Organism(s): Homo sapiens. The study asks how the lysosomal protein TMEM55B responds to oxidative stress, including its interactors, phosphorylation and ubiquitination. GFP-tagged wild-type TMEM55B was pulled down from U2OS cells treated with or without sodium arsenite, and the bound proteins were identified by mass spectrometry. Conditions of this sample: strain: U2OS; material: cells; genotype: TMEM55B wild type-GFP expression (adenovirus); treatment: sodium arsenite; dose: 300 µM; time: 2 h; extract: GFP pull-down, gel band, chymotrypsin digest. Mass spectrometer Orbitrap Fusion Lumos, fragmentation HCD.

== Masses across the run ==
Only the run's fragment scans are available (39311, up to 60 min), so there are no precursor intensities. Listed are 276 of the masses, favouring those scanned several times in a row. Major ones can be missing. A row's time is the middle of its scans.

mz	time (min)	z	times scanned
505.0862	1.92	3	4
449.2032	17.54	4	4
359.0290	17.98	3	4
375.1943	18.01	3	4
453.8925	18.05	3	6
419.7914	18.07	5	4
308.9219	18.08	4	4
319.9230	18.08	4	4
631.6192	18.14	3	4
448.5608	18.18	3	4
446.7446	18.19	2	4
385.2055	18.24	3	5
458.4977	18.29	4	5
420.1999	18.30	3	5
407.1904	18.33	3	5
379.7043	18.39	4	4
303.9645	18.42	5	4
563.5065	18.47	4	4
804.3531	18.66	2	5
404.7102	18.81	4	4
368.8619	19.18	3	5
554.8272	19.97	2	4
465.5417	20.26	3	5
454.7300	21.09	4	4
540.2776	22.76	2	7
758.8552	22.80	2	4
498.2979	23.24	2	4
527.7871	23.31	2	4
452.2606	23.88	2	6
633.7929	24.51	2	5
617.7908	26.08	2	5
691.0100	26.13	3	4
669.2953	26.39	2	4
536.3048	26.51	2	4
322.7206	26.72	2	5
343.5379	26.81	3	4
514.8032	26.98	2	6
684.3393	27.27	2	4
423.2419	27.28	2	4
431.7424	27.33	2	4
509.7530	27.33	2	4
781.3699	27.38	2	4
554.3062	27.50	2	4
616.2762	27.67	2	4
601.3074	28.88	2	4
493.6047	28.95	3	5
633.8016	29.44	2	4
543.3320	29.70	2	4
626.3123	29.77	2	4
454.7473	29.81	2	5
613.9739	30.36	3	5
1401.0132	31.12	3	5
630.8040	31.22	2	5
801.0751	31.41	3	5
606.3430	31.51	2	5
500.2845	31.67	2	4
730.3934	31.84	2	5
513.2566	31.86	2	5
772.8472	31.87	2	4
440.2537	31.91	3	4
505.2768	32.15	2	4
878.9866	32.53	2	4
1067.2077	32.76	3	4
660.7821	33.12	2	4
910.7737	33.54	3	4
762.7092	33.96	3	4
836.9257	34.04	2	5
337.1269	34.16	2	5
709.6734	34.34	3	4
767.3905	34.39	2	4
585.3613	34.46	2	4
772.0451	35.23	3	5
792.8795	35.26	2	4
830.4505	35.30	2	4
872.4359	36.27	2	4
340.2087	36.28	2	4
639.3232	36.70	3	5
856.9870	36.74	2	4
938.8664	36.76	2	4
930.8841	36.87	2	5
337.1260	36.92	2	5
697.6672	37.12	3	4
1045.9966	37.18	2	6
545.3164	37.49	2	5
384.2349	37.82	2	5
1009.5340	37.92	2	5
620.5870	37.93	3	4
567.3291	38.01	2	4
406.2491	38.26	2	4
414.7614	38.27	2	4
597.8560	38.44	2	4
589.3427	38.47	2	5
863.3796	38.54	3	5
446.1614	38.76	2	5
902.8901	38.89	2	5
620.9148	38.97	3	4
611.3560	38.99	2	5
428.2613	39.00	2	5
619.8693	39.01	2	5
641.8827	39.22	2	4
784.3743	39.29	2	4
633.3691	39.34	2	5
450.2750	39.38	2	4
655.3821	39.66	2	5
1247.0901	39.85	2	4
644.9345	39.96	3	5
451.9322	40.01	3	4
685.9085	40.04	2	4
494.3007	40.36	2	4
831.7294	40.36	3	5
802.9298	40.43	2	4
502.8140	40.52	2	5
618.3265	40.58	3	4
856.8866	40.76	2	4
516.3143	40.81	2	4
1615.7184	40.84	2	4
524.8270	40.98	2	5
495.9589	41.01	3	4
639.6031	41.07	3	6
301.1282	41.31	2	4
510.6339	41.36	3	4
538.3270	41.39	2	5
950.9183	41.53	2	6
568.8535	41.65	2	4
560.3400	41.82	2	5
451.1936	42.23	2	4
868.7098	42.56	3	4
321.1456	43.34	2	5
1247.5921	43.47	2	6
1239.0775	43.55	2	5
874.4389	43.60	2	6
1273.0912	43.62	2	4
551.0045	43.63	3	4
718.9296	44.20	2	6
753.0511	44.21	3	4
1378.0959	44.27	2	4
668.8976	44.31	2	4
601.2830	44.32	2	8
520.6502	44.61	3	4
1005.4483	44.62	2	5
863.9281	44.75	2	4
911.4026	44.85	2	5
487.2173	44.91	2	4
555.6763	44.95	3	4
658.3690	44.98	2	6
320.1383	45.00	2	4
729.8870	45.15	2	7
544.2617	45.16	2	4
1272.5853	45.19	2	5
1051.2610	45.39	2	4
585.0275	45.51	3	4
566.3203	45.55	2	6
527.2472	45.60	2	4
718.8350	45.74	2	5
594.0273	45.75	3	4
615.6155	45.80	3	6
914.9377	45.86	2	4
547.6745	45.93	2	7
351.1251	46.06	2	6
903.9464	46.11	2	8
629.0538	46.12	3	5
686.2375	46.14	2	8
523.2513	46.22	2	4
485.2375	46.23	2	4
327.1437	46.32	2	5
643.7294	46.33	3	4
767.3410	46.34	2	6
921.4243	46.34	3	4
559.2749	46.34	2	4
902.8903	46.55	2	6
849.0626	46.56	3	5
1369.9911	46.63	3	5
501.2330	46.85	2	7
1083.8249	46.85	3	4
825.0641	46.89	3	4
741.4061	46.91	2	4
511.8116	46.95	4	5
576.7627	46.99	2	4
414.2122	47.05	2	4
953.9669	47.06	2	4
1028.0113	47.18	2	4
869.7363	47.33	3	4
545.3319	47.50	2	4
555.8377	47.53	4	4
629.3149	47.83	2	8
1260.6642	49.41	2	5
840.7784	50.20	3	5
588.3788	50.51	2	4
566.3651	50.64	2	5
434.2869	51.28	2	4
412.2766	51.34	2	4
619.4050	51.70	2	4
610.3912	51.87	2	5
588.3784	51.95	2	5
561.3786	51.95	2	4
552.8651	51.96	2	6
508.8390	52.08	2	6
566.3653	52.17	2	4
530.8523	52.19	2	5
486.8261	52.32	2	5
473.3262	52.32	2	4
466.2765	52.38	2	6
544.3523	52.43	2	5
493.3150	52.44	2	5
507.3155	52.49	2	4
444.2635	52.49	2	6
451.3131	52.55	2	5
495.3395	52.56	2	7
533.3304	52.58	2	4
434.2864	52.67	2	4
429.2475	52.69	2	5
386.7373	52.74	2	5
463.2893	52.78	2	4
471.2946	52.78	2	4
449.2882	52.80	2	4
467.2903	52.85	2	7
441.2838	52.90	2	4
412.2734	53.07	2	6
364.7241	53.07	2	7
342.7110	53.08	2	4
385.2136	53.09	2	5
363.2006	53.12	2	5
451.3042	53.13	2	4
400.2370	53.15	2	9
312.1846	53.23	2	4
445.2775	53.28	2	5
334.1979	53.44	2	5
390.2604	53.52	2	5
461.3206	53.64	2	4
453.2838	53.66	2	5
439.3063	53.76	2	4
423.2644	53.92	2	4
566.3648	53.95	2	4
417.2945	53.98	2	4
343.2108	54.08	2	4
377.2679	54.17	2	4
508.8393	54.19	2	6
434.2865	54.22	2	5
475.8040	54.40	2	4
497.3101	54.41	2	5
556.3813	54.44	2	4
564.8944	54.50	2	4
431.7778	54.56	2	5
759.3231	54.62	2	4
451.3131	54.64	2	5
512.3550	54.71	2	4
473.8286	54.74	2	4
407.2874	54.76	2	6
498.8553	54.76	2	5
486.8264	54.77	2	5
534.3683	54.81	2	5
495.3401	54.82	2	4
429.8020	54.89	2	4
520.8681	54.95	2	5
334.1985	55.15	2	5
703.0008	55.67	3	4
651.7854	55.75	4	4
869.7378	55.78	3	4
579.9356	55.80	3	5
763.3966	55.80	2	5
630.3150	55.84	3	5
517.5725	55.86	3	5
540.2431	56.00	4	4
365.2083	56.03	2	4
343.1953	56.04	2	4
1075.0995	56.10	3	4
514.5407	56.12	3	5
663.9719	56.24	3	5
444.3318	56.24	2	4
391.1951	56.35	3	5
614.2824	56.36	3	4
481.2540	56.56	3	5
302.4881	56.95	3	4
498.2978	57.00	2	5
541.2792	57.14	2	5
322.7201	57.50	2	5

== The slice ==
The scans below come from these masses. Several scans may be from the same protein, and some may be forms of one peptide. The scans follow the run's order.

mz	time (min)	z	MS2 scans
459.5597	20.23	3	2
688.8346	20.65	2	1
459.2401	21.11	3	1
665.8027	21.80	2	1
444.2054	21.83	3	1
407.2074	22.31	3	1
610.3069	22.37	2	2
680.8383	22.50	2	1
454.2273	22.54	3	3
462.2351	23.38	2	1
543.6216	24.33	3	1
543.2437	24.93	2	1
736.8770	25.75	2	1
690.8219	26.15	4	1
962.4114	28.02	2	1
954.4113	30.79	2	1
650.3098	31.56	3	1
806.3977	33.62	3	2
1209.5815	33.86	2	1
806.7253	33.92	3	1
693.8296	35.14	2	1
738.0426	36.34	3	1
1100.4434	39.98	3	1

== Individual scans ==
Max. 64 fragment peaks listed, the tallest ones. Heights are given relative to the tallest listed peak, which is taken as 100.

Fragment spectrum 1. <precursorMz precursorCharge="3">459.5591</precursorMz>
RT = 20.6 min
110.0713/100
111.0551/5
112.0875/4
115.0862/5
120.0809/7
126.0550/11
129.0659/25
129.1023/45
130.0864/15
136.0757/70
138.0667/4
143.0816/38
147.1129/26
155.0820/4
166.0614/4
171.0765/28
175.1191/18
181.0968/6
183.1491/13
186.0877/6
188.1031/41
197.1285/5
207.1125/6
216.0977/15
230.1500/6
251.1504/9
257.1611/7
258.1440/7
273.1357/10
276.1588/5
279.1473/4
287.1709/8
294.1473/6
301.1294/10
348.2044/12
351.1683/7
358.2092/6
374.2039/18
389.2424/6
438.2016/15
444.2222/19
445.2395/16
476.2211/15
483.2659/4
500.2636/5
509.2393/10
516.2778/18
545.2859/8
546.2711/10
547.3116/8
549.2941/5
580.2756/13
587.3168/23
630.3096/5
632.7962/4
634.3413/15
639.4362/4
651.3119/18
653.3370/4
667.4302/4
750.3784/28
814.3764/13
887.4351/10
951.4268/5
Fragment assignments: y1 at 147.1129; y2 at 294.1473; y3 at 351.1683; y4 at 438.2016; y5 at 509.2393; y6 at 580.2756; y7 at 651.3119; y8 at 814.3764; y9 at 951.4268; y9^2+ at 476.2211; b2 at 216.0977; y1-H2O at 129.1023; y1-NH3 at 130.0864; y2-CH4SO at 230.1500; y3-CH4SO at 287.1709; y4-CH4SO at 374.2039; y5-CH4SO at 445.2395; y6-CH4SO at 516.2778; y7-CH4SO at 587.3168; y8-CH4SO at 750.3784; y9-CH4SO at 887.4351; y9-CH4SO^2+ at 444.2222; b5-H2O at 545.2859; b5-NH3 at 546.2711; a2 at 188.1031; internal AA-CO at 115.0862; internal AA at 143.0816; internal LH at 251.1504; internal HY-CO at 273.1357; internal HY at 301.1294; internal PLH at 348.2044; internal PLHYAA at 653.3370; imm(H) at 110.0713; imm(Y) at 136.0757
Shortlist:
#1 NTPLHYAAASGM(ox)K - near certain
Protein: Ankyrin repeat and IBR domain-containing protein 1 (ANKIB1, Q9P2G1)
Looks chimeric with: KKDEELSSALEK, charge 3, m/z 459.58; its peaks: y3 at 389.2424; y5 at 547.3116; b5 at 630.3096; y6 at 634.3413

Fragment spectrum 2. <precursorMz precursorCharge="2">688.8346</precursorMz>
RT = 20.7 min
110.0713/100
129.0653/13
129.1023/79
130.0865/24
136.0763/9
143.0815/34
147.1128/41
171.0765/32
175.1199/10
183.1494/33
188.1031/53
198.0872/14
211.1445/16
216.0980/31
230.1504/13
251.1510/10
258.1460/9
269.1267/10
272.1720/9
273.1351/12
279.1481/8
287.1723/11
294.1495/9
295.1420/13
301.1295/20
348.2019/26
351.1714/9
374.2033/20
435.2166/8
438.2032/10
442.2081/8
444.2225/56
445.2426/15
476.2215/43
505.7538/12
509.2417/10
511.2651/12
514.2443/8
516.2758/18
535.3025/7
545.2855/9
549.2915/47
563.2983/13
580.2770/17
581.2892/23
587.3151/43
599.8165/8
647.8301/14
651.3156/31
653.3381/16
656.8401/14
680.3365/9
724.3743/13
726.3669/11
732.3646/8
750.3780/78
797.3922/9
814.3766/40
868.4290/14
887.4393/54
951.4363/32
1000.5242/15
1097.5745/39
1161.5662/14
The same neutral mass as scan 1, at another charge and at about the same time. The peaks in common include that scan's y3, y4, y5, y6, y7, y8, y9 and y9^2+.
Fragment assignments: y1 at 147.1128; y2 at 294.1495; y3 at 351.1714; y4 at 438.2032; y5 at 509.2417; y6 at 580.2770; y7 at 651.3156; y8 at 814.3766; y9 at 951.4363; y9^2+ at 476.2215; y11 at 1161.5662; y11^2+ at 581.2892; b2 at 216.0980; b5 at 563.2983; b6 at 726.3669; b7 at 797.3922; b8 at 868.4290; y1-H2O at 129.1023; y1-NH3 at 130.0865; y2-CH4SO at 230.1504; y3-CH4SO at 287.1723; y4-CH4SO at 374.2033; y5-CH4SO at 445.2426; y6-CH4SO at 516.2758; y7-CH4SO at 587.3151; y8-CH4SO at 750.3780; y9-CH4SO at 887.4393; y9-CH4SO^2+ at 444.2225; y10-CH4SO at 1000.5242; y11-CH4SO at 1097.5745; y11-CH4SO^2+ at 549.2915; b2-H2O at 198.0872; b3-H2O at 295.1420; b5-H2O at 545.2855; a2 at 188.1031; a5 at 535.3025; parent-CH4SO^2+ at 656.8401; internal AA at 143.0815; internal PL-CO at 183.1494; internal PL at 211.1445; internal LH at 251.1510; internal HY-CO at 273.1351; internal HY at 301.1295; internal PLH at 348.2019; internal PLHY at 511.2651; internal PLHYAA at 653.3381; imm(H) at 110.0713; imm(Y) at 136.0763
Shortlist:
#1 NTPLHYAAASGM(ox)K - near certain
Protein: Ankyrin repeat and IBR domain-containing protein 1 (ANKIB1, Q9P2G1)

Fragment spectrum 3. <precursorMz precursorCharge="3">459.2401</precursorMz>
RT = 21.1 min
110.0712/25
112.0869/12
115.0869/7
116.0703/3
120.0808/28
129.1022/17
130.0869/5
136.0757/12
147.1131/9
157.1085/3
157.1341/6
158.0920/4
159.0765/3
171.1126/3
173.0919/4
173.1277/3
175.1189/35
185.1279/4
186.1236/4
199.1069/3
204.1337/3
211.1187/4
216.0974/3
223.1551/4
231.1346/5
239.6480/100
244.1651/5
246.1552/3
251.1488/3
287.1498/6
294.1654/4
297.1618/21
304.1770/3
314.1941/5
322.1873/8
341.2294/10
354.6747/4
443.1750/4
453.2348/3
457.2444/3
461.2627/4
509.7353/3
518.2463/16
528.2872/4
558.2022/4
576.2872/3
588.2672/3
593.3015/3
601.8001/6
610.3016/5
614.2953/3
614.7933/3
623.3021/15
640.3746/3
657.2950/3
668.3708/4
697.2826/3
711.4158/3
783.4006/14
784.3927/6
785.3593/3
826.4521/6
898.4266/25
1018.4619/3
Fragment assignments: y1 at 175.1189; y3^2+ at 239.6480; y4^2+ at 297.1618; y5^2+ at 354.6747; y8^2+ at 518.2463; b2 at 185.1279; b3 at 341.2294; b6 at 668.3708; b7 at 783.4006; b8 at 898.4266; y1-H2O at 157.1085; y1-NH3 at 158.0920; y2-NH3 at 314.1941; y3-NH3 at 461.2627; y3-NH3^2+ at 231.1346; y4-NH3 at 576.2872; y8-NH3 at 1018.4619; y8-NH3^2+ at 509.7353; y10-NH3^2+ at 623.3021; a2 at 157.1341; a6 at 640.3746; parent-H2O^3+ at 453.2348; internal PT-CO at 171.1126; internal PT at 199.1069; internal FR at 304.1770; internal PTED at 443.1750; internal PTEDD at 558.2022; imm(R-NH3) at 112.0869; imm(F) at 120.0808
Shortlist:
#1 LARPTEDDFRR - near certain
Protein: Ankyrin repeat and IBR domain-containing protein 1 (ANKIB1, Q9P2G1)

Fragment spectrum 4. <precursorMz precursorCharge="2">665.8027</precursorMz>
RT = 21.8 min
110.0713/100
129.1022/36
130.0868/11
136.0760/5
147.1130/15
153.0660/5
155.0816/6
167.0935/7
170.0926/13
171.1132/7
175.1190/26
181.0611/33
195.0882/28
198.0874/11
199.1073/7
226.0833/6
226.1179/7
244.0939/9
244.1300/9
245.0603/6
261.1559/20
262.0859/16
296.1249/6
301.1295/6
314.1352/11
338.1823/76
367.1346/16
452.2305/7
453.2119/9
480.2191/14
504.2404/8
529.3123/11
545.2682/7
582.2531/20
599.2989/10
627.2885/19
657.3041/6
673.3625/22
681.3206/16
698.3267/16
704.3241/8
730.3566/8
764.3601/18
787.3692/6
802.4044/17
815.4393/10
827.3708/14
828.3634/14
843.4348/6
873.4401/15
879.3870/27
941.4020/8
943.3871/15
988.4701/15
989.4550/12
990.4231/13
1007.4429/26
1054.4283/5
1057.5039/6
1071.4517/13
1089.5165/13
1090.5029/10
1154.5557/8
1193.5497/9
Fragment assignments: y1 at 147.1130; y2 at 261.1559; y4 at 504.2404; y6 at 704.3241; y11 at 1193.5497; b2 at 195.0882; b4 at 367.1346; b5 at 480.2191; b6 at 627.2885; b7 at 698.3267; b8 at 827.3708; b9 at 941.4020; y1-H2O at 129.1022; y1-NH3 at 130.0868; y2-NH3 at 244.1300; a2 at 167.0935; imm(H) at 110.0713
Shortlist:
#1 HGGDLFAENENK - near certain
Protein: Ankyrin repeat and IBR domain-containing protein 1 (ANKIB1, Q9P2G1)
Looks chimeric with: NM(ox)QDM(ox)VEDYR, charge 2, m/z 666.76; its peaks: y1 at 175.1190; b2 at 262.0859; y2 at 338.1823; y3 at 453.2119; y4 at 582.2531; y5 at 681.3206; y7 at 943.3871

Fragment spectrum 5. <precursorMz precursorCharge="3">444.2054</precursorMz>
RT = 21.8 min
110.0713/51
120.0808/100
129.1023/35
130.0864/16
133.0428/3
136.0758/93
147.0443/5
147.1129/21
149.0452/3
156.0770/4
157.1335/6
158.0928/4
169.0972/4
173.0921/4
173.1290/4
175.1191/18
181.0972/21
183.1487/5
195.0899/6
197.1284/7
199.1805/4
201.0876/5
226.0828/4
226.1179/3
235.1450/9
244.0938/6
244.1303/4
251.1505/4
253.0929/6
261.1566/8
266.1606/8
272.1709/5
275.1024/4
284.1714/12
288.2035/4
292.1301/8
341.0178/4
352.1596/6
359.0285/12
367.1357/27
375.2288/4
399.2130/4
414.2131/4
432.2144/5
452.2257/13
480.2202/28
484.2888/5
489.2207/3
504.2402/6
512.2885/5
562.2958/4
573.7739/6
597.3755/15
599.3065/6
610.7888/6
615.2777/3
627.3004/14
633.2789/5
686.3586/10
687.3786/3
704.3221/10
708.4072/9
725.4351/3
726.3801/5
Same neutral mass as scan 4, in a different charge state and at about the same time. Shared peaks include scan 4's b2, b4, b5, y1, y2, y4 and y6.
Fragment assignments: y1 at 147.1129; y2 at 261.1566; y4 at 504.2402; y5 at 633.2789; y6 at 704.3221; b2 at 195.0899; b4 at 367.1357; b5 at 480.2202; y1-H2O at 129.1023; y1-NH3 at 130.0864; y2-NH3 at 244.1303; y5-H2O at 615.2777; a5 at 452.2257; internal AE-CO at 173.0921; internal AE at 201.0876; internal EN-H2O at 226.0828; internal EN at 244.0938; imm(H) at 110.0713; imm(F) at 120.0808
Shortlist:
#1 HGGDLFAENENK - near certain
Protein: Ankyrin repeat and IBR domain-containing protein 1 (ANKIB1, Q9P2G1)

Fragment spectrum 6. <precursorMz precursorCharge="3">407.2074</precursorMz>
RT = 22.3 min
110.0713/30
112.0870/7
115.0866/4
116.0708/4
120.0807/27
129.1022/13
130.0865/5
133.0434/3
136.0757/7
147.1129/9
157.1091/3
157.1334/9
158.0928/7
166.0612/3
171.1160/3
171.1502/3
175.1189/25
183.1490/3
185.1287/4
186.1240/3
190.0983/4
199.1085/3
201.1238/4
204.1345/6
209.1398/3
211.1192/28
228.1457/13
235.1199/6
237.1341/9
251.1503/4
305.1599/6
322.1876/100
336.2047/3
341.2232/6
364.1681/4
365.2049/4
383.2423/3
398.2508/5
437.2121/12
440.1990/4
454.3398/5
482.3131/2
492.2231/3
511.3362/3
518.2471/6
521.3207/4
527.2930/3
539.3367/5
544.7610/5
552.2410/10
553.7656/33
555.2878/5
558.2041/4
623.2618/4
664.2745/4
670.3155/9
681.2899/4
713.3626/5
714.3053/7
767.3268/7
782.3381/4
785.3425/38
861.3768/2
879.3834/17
Against scan 3, the neutral mass is about 156.10 Da lighter. Shared peaks include scan 3's b2, b3 and y1. Moved by the same mass, divided by the ion's charge: that scan's y8^2+ to 440.1990 (y7^2+ here).
Fragment assignments: y1 at 175.1189; y2 at 322.1876; y3 at 437.2121; y4 at 552.2410; y5 at 681.2899; y6 at 782.3381; y7 at 879.3834; y7^2+ at 440.1990; y8^2+ at 518.2471; y9^2+ at 553.7656; b2 at 185.1287; b3 at 341.2232; b3^2+ at 171.1160; b5 at 539.3367; y1-H2O at 157.1091; y1-NH3 at 158.0928; y2-NH3 at 305.1599; y7-H2O at 861.3768; y9-H2O^2+ at 544.7610; b5-H2O at 521.3207; a2 at 157.1334; a5 at 511.3362; internal PT at 199.1085; internal AR at 228.1457; internal PTEDD at 558.2041; imm(R-NH3) at 112.0870; imm(F) at 120.0807
Shortlist:
#1 LARPTEDDFR - near certain
Protein: Ankyrin repeat and IBR domain-containing protein 1 (ANKIB1, Q9P2G1)

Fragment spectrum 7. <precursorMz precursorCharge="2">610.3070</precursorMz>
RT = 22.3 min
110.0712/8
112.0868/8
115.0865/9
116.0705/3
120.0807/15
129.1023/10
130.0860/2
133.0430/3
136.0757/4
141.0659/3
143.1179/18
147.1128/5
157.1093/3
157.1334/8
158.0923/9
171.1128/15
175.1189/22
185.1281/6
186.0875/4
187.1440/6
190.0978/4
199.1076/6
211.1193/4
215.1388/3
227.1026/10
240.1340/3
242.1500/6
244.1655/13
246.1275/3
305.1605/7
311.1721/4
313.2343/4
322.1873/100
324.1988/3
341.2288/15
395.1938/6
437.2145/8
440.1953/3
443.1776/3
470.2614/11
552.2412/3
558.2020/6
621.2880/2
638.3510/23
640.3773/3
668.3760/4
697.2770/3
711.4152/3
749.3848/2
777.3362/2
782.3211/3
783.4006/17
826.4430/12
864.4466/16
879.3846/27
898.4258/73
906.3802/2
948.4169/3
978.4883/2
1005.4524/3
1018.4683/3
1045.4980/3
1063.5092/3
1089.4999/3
Same neutral mass as scan 6, in a different charge state and at about the same time. The peaks in common include that scan's b2, b3, y1, y2, y3, y4, y7 and y7^2+.
Fragment assignments: y1 at 175.1189; y2 at 322.1873; y3 at 437.2145; y4 at 552.2412; y7 at 879.3846; y7^2+ at 440.1953; b2 at 185.1281; b3 at 341.2288; b6 at 668.3760; b7 at 783.4006; b8 at 898.4258; b9 at 1045.4980; y1-H2O at 157.1093; y1-NH3 at 158.0923; y2-NH3 at 305.1605; y9-NH3 at 1089.4999; a2 at 157.1334; a3 at 313.2343; a6 at 640.3773; internal PT-CO at 171.1128; internal PT at 199.1076; internal PTED at 443.1776; internal PTEDD at 558.2020; imm(R-NH3) at 112.0868; imm(F) at 120.0807
Shortlist:
#1 LARPTEDDFR - near certain
Protein: Ankyrin repeat and IBR domain-containing protein 1 (ANKIB1, Q9P2G1)

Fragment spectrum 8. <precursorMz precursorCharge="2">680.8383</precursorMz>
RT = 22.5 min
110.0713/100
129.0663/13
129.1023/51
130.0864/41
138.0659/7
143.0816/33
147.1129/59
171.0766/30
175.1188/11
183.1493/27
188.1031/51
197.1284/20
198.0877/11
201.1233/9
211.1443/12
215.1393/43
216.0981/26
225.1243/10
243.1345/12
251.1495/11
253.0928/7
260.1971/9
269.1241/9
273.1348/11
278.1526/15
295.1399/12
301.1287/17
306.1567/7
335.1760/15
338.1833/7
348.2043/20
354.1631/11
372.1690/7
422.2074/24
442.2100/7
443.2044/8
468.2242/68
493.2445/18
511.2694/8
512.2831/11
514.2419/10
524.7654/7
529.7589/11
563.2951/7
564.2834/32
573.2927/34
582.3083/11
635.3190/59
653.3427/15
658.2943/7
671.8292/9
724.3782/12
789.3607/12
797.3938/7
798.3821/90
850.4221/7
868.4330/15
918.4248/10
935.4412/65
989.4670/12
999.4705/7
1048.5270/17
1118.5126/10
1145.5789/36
Compared with scan 2, this peptide measures about 15.99 Da lighter. Shared peaks include scan 2's b2, b5, b7, b8 and y1. Moved by the same mass: scan 2's y2 to 278.1526, y3 to 335.1760, y4 to 422.2074, y5 to 493.2445, y6 to 564.2834.
Fragment assignments: y1 at 147.1129; y2 at 278.1526; y3 at 335.1760; y4 at 422.2074; y5 at 493.2445; y6 at 564.2834; y7 at 635.3190; y8 at 798.3821; y9 at 935.4412; y9^2+ at 468.2242; y10 at 1048.5270; y10^2+ at 524.7654; y11 at 1145.5789; y11^2+ at 573.2927; b2 at 216.0981; b5 at 563.2951; b7 at 797.3938; b8 at 868.4330; y1-H2O at 129.1023; y1-NH3 at 130.0864; b2-H2O at 198.0877; b3-H2O at 295.1399; b8-H2O at 850.4221; a2 at 188.1031; parent-H2O^2+ at 671.8292; internal AA at 143.0816; internal PL-CO at 183.1493; internal PL at 211.1443; internal LH at 251.1495; internal HY-CO at 273.1348; internal HY at 301.1287; internal PLH at 348.2043; internal HYA at 372.1690; internal HYAA at 443.2044; internal PLHY at 511.2694; internal PLHYA at 582.3083; internal PLHYAA at 653.3427; imm(H) at 110.0713
Shortlist:
#1 NTPLHYAAASGMK - near certain
Protein: Ankyrin repeat and IBR domain-containing protein 1 (ANKIB1, Q9P2G1)

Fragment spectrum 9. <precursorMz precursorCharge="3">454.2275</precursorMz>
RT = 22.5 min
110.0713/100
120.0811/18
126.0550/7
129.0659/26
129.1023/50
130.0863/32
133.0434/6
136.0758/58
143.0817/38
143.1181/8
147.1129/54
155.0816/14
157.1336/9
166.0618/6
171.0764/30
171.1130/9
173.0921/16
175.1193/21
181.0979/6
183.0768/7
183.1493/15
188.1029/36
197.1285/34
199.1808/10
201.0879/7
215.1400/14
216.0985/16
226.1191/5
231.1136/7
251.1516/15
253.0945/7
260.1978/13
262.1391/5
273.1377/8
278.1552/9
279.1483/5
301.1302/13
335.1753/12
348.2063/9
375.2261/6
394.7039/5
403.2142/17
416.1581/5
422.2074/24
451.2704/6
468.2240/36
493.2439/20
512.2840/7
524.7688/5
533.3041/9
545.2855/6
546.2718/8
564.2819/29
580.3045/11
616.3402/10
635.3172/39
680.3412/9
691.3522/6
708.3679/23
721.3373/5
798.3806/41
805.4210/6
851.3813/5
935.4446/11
The same neutral mass as scan 8, at another charge and at about the same time. Recurring here: that scan's y4, y5, y6, y7, y8, y9, y9^2+ and y10^2+.
Fragment assignments: y1 at 147.1129; y2 at 278.1552; y3 at 335.1753; y4 at 422.2074; y5 at 493.2439; y6 at 564.2819; y7 at 635.3172; y8 at 798.3806; y9 at 935.4446; y9^2+ at 468.2240; y10^2+ at 524.7688; b2 at 216.0985; y1-H2O at 129.1023; y1-NH3 at 130.0863; b5-H2O at 545.2855; b5-NH3 at 546.2718; a2 at 188.1029; internal AA at 143.0817; internal LH at 251.1516; internal HY at 301.1302; internal PLH at 348.2063; imm(H) at 110.0713; imm(Y) at 136.0758
Shortlist:
#1 NTPLHYAAASGMK - near certain
Protein: Ankyrin repeat and IBR domain-containing protein 1 (ANKIB1, Q9P2G1)

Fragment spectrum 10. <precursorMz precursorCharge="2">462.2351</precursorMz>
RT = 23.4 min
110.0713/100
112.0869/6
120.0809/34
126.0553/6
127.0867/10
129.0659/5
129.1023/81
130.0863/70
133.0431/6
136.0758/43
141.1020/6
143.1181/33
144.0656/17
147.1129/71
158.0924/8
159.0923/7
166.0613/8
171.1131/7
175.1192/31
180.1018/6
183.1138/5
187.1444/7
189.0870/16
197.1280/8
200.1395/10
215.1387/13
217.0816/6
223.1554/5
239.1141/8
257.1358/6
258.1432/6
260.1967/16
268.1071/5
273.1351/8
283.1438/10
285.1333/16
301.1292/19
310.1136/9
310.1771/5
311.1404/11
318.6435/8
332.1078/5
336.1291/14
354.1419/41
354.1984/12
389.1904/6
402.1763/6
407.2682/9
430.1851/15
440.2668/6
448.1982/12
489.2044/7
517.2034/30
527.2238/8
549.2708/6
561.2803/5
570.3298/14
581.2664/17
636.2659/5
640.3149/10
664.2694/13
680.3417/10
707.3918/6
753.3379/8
Fragment assignments: y1 at 147.1129; y2 at 260.1967; y3 at 407.2682; y4 at 570.3298; y5 at 707.3918; y5^2+ at 354.1984; b2 at 217.0816; b3 at 354.1419; b4 at 517.2034; b5 at 664.2694; y1-H2O at 129.1023; y1-NH3 at 130.0863; b3-H2O at 336.1291; a2 at 189.0870; internal TH at 239.1141; internal HY-CO at 273.1351; internal YF-CO at 283.1438; internal HY at 301.1292; internal YF at 311.1404; internal THY at 402.1763; internal HYF at 448.1982; internal HYFI at 561.2803; imm(H) at 110.0713; imm(F) at 120.0809; imm(Y) at 136.0758
Shortlist:
#1 DTHYFIK - near certain
Protein: Teneurin-3 (TENM3, Q9P273) (or a close relative)

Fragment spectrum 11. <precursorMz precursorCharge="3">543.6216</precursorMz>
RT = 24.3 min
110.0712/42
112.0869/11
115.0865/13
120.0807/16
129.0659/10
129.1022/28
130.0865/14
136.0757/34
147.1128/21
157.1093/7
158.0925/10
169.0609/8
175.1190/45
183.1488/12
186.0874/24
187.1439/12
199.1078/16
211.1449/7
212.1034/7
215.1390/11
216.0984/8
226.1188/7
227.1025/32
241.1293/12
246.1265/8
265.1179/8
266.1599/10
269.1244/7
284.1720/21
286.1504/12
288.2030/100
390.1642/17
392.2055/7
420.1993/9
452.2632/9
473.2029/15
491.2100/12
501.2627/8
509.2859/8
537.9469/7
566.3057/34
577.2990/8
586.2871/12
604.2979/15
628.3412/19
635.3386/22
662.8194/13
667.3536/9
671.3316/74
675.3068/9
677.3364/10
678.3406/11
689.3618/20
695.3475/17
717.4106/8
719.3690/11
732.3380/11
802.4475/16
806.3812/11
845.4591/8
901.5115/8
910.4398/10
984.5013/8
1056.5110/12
Fragment assignments: y1 at 175.1190; y2 at 288.2030; y5 at 628.3412; b2 at 286.1504; b5 at 675.3068; b6 at 732.3380; b8^2+ at 501.2627; b11^2+ at 671.3316; y1-H2O at 157.1093; y1-NH3 at 158.0925; b2-NH3 at 269.1244; b11-NH3^2+ at 662.8194; parent-NH3^3+ at 537.9469; internal EPY at 390.1642; imm(R-NH3) at 112.0869; imm(Y) at 136.0757
Shortlist:
#1 REPYEGLRPQDLR - near certain
Protein: Ankyrin repeat and IBR domain-containing protein 1 (ANKIB1, Q9P2G1)

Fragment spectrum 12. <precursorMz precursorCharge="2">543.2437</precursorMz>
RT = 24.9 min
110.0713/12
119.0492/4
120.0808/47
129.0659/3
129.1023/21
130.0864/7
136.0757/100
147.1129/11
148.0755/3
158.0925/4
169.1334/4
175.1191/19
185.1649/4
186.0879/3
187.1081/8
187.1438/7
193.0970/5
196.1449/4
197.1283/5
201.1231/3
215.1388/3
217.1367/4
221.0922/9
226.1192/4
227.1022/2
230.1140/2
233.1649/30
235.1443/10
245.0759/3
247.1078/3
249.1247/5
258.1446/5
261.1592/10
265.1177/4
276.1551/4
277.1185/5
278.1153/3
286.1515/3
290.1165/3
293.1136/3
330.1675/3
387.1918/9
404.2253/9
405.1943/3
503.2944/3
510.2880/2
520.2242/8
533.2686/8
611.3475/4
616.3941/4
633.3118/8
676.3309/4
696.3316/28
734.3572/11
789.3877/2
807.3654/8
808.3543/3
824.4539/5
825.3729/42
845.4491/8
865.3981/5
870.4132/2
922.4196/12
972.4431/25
Fragment assignments: y1 at 147.1129; y2 at 276.1551; y3 at 405.1943; y4 at 520.2242; y5 at 633.3118; y6 at 734.3572; y7 at 865.3981; y8 at 922.4196; b2 at 221.0922; y1-H2O at 129.1023; y1-NH3 at 130.0864; y2-H2O at 258.1446; y3-H2O at 387.1918; a2 at 193.0970; internal GMT at 290.1165; internal TLD at 330.1675; imm(Y) at 136.0757
Shortlist:
#1 YGMTLDEEK - near certain
Protein: Teneurin-3 (TENM3, Q9P273)
Looks chimeric with: IFEYETQR, charge 2, m/z 543.27; its peaks: y1 at 175.1191; b2 at 261.1592; y3 at 404.2253; y4 at 533.2686; y5 at 696.3316; y6 at 825.3729; y7 at 972.4431

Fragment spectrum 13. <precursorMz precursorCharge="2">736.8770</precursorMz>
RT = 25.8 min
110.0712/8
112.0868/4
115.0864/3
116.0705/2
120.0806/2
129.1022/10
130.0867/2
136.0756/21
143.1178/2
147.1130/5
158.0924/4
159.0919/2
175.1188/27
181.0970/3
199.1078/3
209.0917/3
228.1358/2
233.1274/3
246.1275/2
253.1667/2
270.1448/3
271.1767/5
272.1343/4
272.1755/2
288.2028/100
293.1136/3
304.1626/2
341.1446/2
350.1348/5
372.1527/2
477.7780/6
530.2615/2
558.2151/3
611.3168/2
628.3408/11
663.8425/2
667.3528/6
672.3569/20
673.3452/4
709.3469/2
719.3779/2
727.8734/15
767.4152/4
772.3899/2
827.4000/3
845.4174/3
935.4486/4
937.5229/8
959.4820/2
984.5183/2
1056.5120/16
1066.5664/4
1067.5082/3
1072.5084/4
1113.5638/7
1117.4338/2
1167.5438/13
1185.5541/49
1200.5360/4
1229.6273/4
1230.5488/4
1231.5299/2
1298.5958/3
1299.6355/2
Compared with scan 11, this peptide measures about 156.10 Da lighter. Recurring here: scan 11's y1, y2 and y5.
Fragment assignments: y1 at 175.1188; y2 at 288.2028; y5 at 628.3408; y8^2+ at 477.7780; y11^2+ at 672.3569; b7 at 845.4174; b10 at 1185.5541; y1-NH3 at 158.0924; y2-NH3 at 271.1767; y5-NH3 at 611.3168; y6-NH3 at 767.4152; y8-NH3 at 937.5229; y9-NH3 at 1066.5664; y10-NH3 at 1229.6273; y11-NH3^2+ at 663.8425; b2-H2O at 209.0917; b3-H2O at 372.1527; b5-H2O at 558.2151; b7-H2O at 827.4000; b10-H2O at 1167.5438; a2 at 199.1078; parent-H2O^2+ at 727.8734; internal YE at 293.1136; internal PQD at 341.1446; internal YEG at 350.1348; imm(R-NH3) at 112.0868; imm(Y) at 136.0756
Shortlist:
#1 EPYEGLRPQDLR - very likely
Protein: Ankyrin repeat and IBR domain-containing protein 1 (ANKIB1, Q9P2G1)

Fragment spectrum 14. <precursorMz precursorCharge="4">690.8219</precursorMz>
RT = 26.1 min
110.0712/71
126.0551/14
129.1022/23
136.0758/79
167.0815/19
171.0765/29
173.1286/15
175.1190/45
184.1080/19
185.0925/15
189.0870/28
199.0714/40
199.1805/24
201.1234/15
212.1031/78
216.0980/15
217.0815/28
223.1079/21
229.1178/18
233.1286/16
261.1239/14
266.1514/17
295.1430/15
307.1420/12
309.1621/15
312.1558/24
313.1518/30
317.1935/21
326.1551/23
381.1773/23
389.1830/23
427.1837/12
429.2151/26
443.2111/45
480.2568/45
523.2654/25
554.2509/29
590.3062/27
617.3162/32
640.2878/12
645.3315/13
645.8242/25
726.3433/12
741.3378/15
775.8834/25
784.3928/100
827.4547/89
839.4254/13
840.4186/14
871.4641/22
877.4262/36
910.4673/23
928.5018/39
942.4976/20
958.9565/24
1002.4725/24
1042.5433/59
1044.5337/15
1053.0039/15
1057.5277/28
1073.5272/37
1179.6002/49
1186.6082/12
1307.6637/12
Fragment assignments: y1 at 175.1190; y3 at 317.1935; y4 at 480.2568; y5 at 617.3162; y5^2+ at 309.1621; y7 at 827.4547; y8 at 928.5018; y9 at 1042.5433; y10 at 1179.6002; y10^2+ at 590.3062; y11 at 1307.6637; y13^2+ at 784.3928; y13^3+ at 523.2654; y15^2+ at 877.4262; y16^2+ at 958.9565; y17^2+ at 1002.4725; y18^2+ at 1053.0039; b2 at 217.0815; y11-H2O^2+ at 645.3315; y11-NH3^2+ at 645.8242; y13-NH3^2+ at 775.8834; b2-H2O at 199.0714; b3-H2O at 312.1558; b4-H2O at 427.1837; a2 at 189.0870; internal SL-CO at 173.1286; internal PN-CO at 184.1080; internal SL at 201.1234; internal PN at 212.1031; internal NT at 216.0980; internal LD at 229.1178; internal PY-CO at 233.1286; internal PY at 261.1239; internal PNT-H2O at 295.1430; internal PNT at 313.1518; internal PYQ at 389.1830; internal PYQHN at 640.2878; internal PYQHNT at 741.3378; imm(H) at 110.0712; imm(Y) at 136.0758
Shortlist:
#1 ESLDPNTSYGEPYQHNTPLHYAAR - near certain
Protein: Ankyrin repeat and IBR domain-containing protein 1 (ANKIB1, Q9P2G1)
Looks chimeric with: RHEMPPHIYAITDTAYR, charge 3, m/z 691.01; its peaks: b4 at 554.2509; y6 at 726.3433; y7 at 839.4254; y8 at 910.4673; y9 at 1073.5272; y10 at 1186.6082

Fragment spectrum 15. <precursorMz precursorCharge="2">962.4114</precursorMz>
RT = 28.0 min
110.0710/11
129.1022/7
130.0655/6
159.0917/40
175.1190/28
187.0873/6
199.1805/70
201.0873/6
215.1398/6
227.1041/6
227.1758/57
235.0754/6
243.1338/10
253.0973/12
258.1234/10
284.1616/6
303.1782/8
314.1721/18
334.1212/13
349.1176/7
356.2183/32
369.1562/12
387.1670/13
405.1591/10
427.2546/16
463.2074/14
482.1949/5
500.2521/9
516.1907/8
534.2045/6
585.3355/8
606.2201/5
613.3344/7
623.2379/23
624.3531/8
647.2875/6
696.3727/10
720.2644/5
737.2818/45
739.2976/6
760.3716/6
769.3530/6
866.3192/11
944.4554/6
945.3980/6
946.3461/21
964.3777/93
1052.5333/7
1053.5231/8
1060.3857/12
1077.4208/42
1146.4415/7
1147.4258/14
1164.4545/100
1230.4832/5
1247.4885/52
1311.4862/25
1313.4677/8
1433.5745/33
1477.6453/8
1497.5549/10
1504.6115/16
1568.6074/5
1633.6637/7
Fragment assignments: y1 at 175.1190; y2 at 303.1782; y3 at 463.2074; y4 at 623.2379; y5 at 737.2818; y6 at 866.3192; y7^2+ at 482.1949; y8 at 1077.4208; y9 at 1164.4545; y10 at 1311.4862; y11 at 1497.5549; y12 at 1568.6074; b2 at 227.1758; b3 at 356.2183; b4 at 427.2546; b5 at 613.3344; b6 at 760.3716; y7-NH3 at 946.3461; y8-NH3 at 1060.3857; y9-H2O at 1146.4415; y9-NH3 at 1147.4258; y10-CH4SO at 1247.4885; y11-CH4SO at 1433.5745; y12-CH4SO at 1504.6115; b6-CH4SO at 696.3727; a2 at 199.1805; a5 at 585.3355; internal EA at 201.0873; internal LE-CO at 215.1398; internal PE at 227.1041; internal M(ox)S at 235.0754; internal LE at 243.1338; internal AW at 258.1234; internal LEA at 314.1721; internal WM(ox) at 334.1212; internal M(ox)SN at 349.1176; internal EAW-H2O at 369.1562; internal EAW at 387.1670; internal AWM(ox) at 405.1591; internal LEAW at 500.2521; internal EAWM(ox) at 534.2045; imm(W) at 159.0917
Shortlist:
#1 LLEAWM(ox)SNPENC(cam)C(cam)QR - near certain
Protein: Ankyrin repeat and IBR domain-containing protein 1 (ANKIB1, Q9P2G1)

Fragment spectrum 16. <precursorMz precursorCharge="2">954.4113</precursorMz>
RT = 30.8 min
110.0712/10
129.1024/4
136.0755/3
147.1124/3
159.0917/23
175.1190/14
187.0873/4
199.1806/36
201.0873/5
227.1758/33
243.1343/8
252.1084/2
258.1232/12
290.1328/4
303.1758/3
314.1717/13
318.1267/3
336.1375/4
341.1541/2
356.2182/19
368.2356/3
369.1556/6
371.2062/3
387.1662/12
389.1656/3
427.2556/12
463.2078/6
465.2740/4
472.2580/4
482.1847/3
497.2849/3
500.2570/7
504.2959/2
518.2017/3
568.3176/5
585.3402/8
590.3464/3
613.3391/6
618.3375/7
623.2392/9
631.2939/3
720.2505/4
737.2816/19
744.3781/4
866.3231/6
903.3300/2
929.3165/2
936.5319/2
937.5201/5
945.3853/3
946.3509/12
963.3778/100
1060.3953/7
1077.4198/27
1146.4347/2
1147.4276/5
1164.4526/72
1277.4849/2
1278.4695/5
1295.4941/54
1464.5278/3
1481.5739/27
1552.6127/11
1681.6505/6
Against scan 15, the neutral mass is about 16.00 Da lighter. The peaks in common include that scan's y1, y2, y3, y4, y5, y6, y8 and y9. Shifted by that mass: scan 15's b6 to 744.3781, y10 to 1295.4941, y11 to 1481.5739, y12 to 1552.6127.
Fragment assignments: y1 at 175.1190; y2 at 303.1758; y3 at 463.2078; y4 at 623.2392; y5 at 737.2816; y6 at 866.3231; y7 at 963.3778; y8 at 1077.4198; y9 at 1164.4526; y10 at 1295.4941; y11 at 1481.5739; y12 at 1552.6127; y13 at 1681.6505; b2 at 227.1758; b3 at 356.2182; b4 at 427.2556; b5 at 613.3391; b6 at 744.3781; y5-NH3 at 720.2505; y7-NH3 at 946.3509; y8-NH3 at 1060.3953; y9-H2O at 1146.4347; y9-NH3 at 1147.4276; y10-H2O at 1277.4849; y10-NH3 at 1278.4695; a2 at 199.1806; a5 at 585.3402; internal EA at 201.0873; internal LE at 243.1343; internal AW at 258.1232; internal WM-CO at 290.1328; internal LEA at 314.1717; internal WM at 318.1267; internal EAW-H2O at 369.1556; internal EAW at 387.1662; internal AWM at 389.1656; imm(W) at 159.0917
Shortlist:
#1 LLEAWMSNPENC(cam)C(cam)QR - near certain
Protein: Ankyrin repeat and IBR domain-containing protein 1 (ANKIB1, Q9P2G1)

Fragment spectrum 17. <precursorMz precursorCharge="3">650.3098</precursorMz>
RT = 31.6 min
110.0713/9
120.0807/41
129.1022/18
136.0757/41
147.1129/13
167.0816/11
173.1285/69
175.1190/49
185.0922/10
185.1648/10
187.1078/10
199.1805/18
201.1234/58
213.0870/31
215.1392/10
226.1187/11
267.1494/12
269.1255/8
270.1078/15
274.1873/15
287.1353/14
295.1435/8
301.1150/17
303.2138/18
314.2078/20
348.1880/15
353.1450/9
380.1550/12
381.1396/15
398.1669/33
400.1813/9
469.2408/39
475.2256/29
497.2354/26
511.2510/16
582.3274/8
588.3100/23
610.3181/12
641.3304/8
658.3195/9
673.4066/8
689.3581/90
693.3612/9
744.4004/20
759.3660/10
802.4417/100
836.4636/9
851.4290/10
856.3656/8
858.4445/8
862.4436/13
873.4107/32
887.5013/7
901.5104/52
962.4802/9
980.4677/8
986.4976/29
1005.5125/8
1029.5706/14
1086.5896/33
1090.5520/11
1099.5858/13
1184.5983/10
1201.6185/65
Fragment assignments: y1 at 175.1190; y2 at 303.2138; y7 at 836.4636; b2 at 213.0870; a2 at 185.0922; imm(Y) at 136.0757
Shortlist:
#1 DPEAEEIEAEYAALDKR - very likely
Protein: Ankyrin repeat and IBR domain-containing protein 1 (ANKIB1, Q9P2G1)
Looks chimeric with: SLIINTFYSNK, charge 2, m/z 650.35; its peaks: y1 at 147.1129; b2 at 201.1234; b3 at 314.2078; y3 at 348.1880; y4 at 511.2510; y5 at 658.3195; y6 at 759.3660; y7 at 873.4107; y8 at 986.4976; y9 at 1099.5858

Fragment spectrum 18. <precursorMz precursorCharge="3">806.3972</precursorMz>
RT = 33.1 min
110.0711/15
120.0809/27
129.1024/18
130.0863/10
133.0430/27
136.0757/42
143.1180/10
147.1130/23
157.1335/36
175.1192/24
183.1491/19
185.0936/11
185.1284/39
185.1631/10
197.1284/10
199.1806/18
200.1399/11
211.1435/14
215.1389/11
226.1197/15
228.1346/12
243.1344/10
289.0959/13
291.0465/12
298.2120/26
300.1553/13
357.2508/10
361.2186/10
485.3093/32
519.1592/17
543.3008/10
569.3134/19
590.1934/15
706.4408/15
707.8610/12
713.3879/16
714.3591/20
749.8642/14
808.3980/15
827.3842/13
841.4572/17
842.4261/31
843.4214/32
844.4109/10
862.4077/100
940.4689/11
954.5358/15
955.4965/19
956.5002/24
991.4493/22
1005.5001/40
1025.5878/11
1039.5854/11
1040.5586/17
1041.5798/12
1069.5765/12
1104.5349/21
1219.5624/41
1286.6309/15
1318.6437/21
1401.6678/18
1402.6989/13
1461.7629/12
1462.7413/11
Fragment assignments: y1 at 147.1130; y4 at 485.3093; y6 at 713.3879; y7 at 842.4261; y8 at 1005.5001; b2 at 185.1284; b3 at 298.2120; b8 at 827.3842; b9 at 940.4689; y1-H2O at 129.1024; y1-NH3 at 130.0863; y14-NH3^2+ at 844.4109; a2 at 157.1335; imm(C(cam)) at 133.0430; imm(Y) at 136.0757
Shortlist:
#1 ALINGDENLAC(cam)QIYENNPQLK - very likely
Protein: Ankyrin repeat and IBR domain-containing protein 1 (ANKIB1, Q9P2G1)

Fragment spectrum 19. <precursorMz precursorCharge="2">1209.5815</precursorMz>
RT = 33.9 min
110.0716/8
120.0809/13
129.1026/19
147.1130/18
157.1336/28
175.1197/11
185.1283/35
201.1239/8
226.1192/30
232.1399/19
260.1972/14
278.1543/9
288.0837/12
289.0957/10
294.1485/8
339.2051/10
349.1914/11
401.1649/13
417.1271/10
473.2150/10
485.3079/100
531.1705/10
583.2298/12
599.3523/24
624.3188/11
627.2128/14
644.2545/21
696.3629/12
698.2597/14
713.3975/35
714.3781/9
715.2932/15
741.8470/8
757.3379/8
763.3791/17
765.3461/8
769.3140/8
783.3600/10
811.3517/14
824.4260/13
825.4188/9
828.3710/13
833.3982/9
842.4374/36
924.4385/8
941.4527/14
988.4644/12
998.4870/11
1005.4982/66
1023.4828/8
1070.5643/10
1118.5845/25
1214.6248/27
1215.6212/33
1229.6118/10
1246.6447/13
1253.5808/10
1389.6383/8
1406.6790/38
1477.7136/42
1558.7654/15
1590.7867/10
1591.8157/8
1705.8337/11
Against scan 18, the neutral mass is about 0.98 Da heavier. Recurring here: scan 18's b2, y1, y4, y6, y7 and y8. Moved by the same mass: scan 18's b8 to 828.3710, b9 to 941.4527.
Fragment assignments: y1 at 147.1130; y2 at 260.1972; y4 at 485.3079; y5 at 599.3523; y6 at 713.3975; y7 at 842.4374; y8 at 1005.4982; y9 at 1118.5845; y10 at 1246.6447; y11 at 1406.6790; y12 at 1477.7136; y13 at 1590.7867; b2 at 185.1283; b8 at 828.3710; b9 at 941.4527; y1-H2O at 129.1026; y6-NH3 at 696.3629; y7-H2O at 824.4260; y7-NH3 at 825.4188; y8-NH3 at 988.4644; y10-NH3 at 1229.6118; y11-NH3 at 1389.6383; b8-NH3 at 811.3517; b9-NH3 at 924.4385; a2 at 157.1336; internal PQ at 226.1192; internal N(deam)GD at 288.0837; internal C(cam)Q at 289.0957; internal PQL at 339.2051; internal IN(deam)GD at 401.1649; internal N(deam)GDE at 417.1271; internal LAC(cam)Q at 473.2150
Shortlist:
#1 ALIN(deam)GDENLAC(cam)QIYENNPQLK - likely
#2 ALINGDEN(deam)LAC(cam)QIYENNPQLK - long shot
Protein: Ankyrin repeat and IBR domain-containing protein 1 (ANKIB1, Q9P2G1)

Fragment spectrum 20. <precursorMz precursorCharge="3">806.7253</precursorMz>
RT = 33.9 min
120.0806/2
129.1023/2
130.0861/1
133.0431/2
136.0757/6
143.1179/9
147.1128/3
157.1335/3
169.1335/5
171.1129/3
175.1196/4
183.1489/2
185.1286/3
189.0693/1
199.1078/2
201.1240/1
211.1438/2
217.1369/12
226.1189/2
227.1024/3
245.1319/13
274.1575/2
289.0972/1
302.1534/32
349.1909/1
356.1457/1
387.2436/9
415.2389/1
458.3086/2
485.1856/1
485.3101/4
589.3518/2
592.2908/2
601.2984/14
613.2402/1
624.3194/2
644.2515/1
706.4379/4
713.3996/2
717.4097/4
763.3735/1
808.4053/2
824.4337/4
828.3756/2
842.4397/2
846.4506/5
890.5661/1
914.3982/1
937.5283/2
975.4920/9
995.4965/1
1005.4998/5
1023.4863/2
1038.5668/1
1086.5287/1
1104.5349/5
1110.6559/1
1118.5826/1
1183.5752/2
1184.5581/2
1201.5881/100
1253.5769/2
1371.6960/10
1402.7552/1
Compared with scan 18, the neutral mass is about 0.98 Da heavier. Shared peaks include that scan's b2, y1, y4, y6, y7 and y8. Shifted by that mass: scan 18's b8 to 828.3756.
Fragment assignments: y1 at 147.1128; y4 at 485.3101; y6 at 713.3996; y7 at 842.4397; y8 at 1005.4998; y9 at 1118.5826; b2 at 185.1286; b8 at 828.3756; y1-H2O at 129.1023; y1-NH3 at 130.0861; y7-H2O at 824.4337; a2 at 157.1335; imm(C(cam)) at 133.0431; imm(Y) at 136.0757
Shortlist:
#1 ALIN(deam)GDENLAC(cam)QIYENNPQLK - likely
#2 ALINGDEN(deam)LAC(cam)QIYENNPQLK - long shot
Protein: Ankyrin repeat and IBR domain-containing protein 1 (ANKIB1, Q9P2G1)

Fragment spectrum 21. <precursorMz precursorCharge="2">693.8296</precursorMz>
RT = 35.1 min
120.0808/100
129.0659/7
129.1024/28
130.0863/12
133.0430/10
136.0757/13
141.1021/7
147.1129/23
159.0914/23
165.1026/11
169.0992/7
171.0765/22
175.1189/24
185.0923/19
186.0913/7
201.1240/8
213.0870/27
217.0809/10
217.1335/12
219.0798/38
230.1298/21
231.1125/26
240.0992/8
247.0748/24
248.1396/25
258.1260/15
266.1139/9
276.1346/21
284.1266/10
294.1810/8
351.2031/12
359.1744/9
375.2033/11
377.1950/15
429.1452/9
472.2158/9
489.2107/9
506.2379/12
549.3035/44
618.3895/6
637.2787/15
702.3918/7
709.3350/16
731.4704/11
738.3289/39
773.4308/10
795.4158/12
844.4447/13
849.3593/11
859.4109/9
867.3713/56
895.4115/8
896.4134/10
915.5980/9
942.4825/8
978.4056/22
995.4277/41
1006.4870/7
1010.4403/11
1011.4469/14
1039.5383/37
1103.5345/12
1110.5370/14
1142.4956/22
Fragment assignments: y1 at 175.1189; y6 at 859.4109; y7 at 1006.4870; y8 at 1103.5345; b2 at 213.0870; b3 at 284.1266; y6-CH4SO at 795.4158; y7-CH4SO at 942.4825; y8-CH4SO at 1039.5383; b3-H2O at 266.1139; a2 at 185.0923; internal PFN at 359.1744; internal FNL at 375.2033; imm(F) at 120.0808; imm(Y) at 136.0757
Shortlist:
#1 DPAPFNLYM(ox)FR - near certain
Protein: Teneurin-3 (TENM3, Q9P273)

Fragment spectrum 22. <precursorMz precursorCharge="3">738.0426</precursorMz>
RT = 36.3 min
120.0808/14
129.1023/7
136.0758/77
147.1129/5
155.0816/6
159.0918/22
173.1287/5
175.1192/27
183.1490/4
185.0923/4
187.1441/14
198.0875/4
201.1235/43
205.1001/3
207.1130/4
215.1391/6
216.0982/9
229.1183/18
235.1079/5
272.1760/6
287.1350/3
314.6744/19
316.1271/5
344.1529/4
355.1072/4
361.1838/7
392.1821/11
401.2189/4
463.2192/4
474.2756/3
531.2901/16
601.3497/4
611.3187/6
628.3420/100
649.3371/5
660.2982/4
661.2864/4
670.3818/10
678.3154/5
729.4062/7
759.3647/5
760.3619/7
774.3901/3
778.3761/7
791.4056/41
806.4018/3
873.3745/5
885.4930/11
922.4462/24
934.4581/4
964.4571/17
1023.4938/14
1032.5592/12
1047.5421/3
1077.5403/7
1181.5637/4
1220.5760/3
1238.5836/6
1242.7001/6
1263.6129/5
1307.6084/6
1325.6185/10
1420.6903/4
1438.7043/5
Fragment assignments: y1 at 175.1192; y5 at 601.3497; y6 at 729.4062; y8 at 885.4930; y9 at 1032.5592; y11 at 1242.7001; y12^2+ at 670.3818; b2 at 216.0982; b3 at 344.1529; b7 at 873.3745; b2-H2O at 198.0875; imm(F) at 120.0808; imm(W) at 159.0918
Shortlist:
#1 SQQWDDIPPIFGVQQQVAR - near certain
Protein: Teneurin-3 (TENM3, Q9P273)
Looks chimeric with: DLYANTVLSGGTTMYPGIADR, charge 3, m/z 739.03; its peaks: b2 at 229.1183; y3 at 361.1838; b3 at 392.1821; b4 at 463.2192; y5 at 531.2901; y6 at 628.3420; b6 at 678.3154; y7 at 791.4056; y8 at 922.4462; y9 at 1023.4938; y11 at 1181.5637; y12 at 1238.5836; y13 at 1325.6185; y14 at 1438.7043

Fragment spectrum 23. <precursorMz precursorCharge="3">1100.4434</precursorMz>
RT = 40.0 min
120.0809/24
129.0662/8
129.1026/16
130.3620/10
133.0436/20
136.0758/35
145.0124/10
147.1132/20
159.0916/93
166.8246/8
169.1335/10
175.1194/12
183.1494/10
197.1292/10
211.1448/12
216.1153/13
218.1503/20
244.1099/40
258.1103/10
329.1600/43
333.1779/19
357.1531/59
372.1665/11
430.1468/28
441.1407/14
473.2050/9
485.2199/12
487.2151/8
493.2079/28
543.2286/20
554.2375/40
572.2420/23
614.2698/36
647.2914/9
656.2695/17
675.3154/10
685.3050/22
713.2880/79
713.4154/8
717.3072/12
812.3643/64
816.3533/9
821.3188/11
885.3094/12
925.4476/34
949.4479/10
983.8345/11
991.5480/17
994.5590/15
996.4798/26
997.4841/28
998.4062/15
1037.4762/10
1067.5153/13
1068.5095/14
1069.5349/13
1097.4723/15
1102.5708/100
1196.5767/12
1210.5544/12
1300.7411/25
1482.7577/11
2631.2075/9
Fragment assignments: y1 at 147.1132; y2 at 218.1503; y3 at 333.1779; y4 at 493.2079; y5 at 656.2695; y6 at 713.2880; y7 at 812.3643; y8 at 925.4476; y9 at 996.4798; y10 at 1067.5153; y11 at 1196.5767; b3 at 357.1531; b4 at 485.2199; b5 at 572.2420; y1-H2O at 129.1026; b5-H2O at 554.2375; b6-H2O at 717.3072; b7-H2O at 816.3533; a3 at 329.1600; internal GW-CO at 216.1153; internal GW at 244.1099; internal QE at 258.1103; internal GWQ at 372.1665; imm(C(cam)) at 133.0436; imm(Y) at 136.0758; imm(W) at 159.0916; y9 isotope at 997.4841; y10 isotope at 1068.5095
Shortlist:
#1 (ac)-AGWQSYVDNLM(ox)C(cam)DGC(cam)C(cam)QEAAIVGYC(cam)DAK - near certain
Protein: Profilin-2 (PFN2, P35080)

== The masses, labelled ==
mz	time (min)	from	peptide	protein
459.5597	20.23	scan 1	NTPLHYAAASGM(ox)K	ANKIB1
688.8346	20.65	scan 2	NTPLHYAAASGM(ox)K	ANKIB1
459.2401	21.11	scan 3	LARPTEDDFRR	ANKIB1
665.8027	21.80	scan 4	HGGDLFAENENK	ANKIB1
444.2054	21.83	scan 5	HGGDLFAENENK	ANKIB1
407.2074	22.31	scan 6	LARPTEDDFR	ANKIB1
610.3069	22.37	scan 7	LARPTEDDFR	ANKIB1
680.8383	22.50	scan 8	NTPLHYAAASGMK	ANKIB1
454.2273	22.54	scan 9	NTPLHYAAASGMK	ANKIB1
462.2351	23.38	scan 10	DTHYFIK	TENM3 (or a close relative)
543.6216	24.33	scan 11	REPYEGLRPQDLR	ANKIB1
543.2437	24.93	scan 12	YGMTLDEEK	TENM3
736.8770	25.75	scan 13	EPYEGLRPQDLR	ANKIB1
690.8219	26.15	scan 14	ESLDPNTSYGEPYQHNTPLHYAAR	ANKIB1
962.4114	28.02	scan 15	LLEAWM(ox)SNPENC(cam)C(cam)QR	ANKIB1
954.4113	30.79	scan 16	LLEAWMSNPENC(cam)C(cam)QR	ANKIB1
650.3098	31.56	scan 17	DPEAEEIEAEYAALDKR	ANKIB1
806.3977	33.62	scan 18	ALINGDENLAC(cam)QIYENNPQLK	ANKIB1
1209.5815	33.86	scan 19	ALIN(deam)GDENLAC(cam)QIYENNPQLK (site uncertain)	ANKIB1
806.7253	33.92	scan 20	ALIN(deam)GDENLAC(cam)QIYENNPQLK (site uncertain)	ANKIB1
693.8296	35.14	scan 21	DPAPFNLYM(ox)FR	TENM3
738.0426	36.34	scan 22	SQQWDDIPPIFGVQQQVAR	TENM3
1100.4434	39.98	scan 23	(ac)-AGWQSYVDNLM(ox)C(cam)DGC(cam)C(cam)QEAAIVGYC(cam)DAK	PFN2

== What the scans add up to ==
- Scans 1, 2, 3, 4, 5, 6, 7, 8, 9, 11, 13, 14, 15, 16, 17, 18, 19 and 20: 10 peptides of Ankyrin repeat and IBR domain-containing protein 1 (ANKIB1, Q9P2G1). These scans cover residues 11-55, 103-113, 146-158, 167-178, 206-234 and 269-283 of its 1089 residues.
- Scans 10, 12, 21 and 22: 4 peptides of Teneurin-3 (TENM3, Q9P273). These scans cover residues 2378-2388, 2441-2459, 2545-2551 and 2609-2617 of its 2699 residues. 1 of the peptides could also come from a close relative.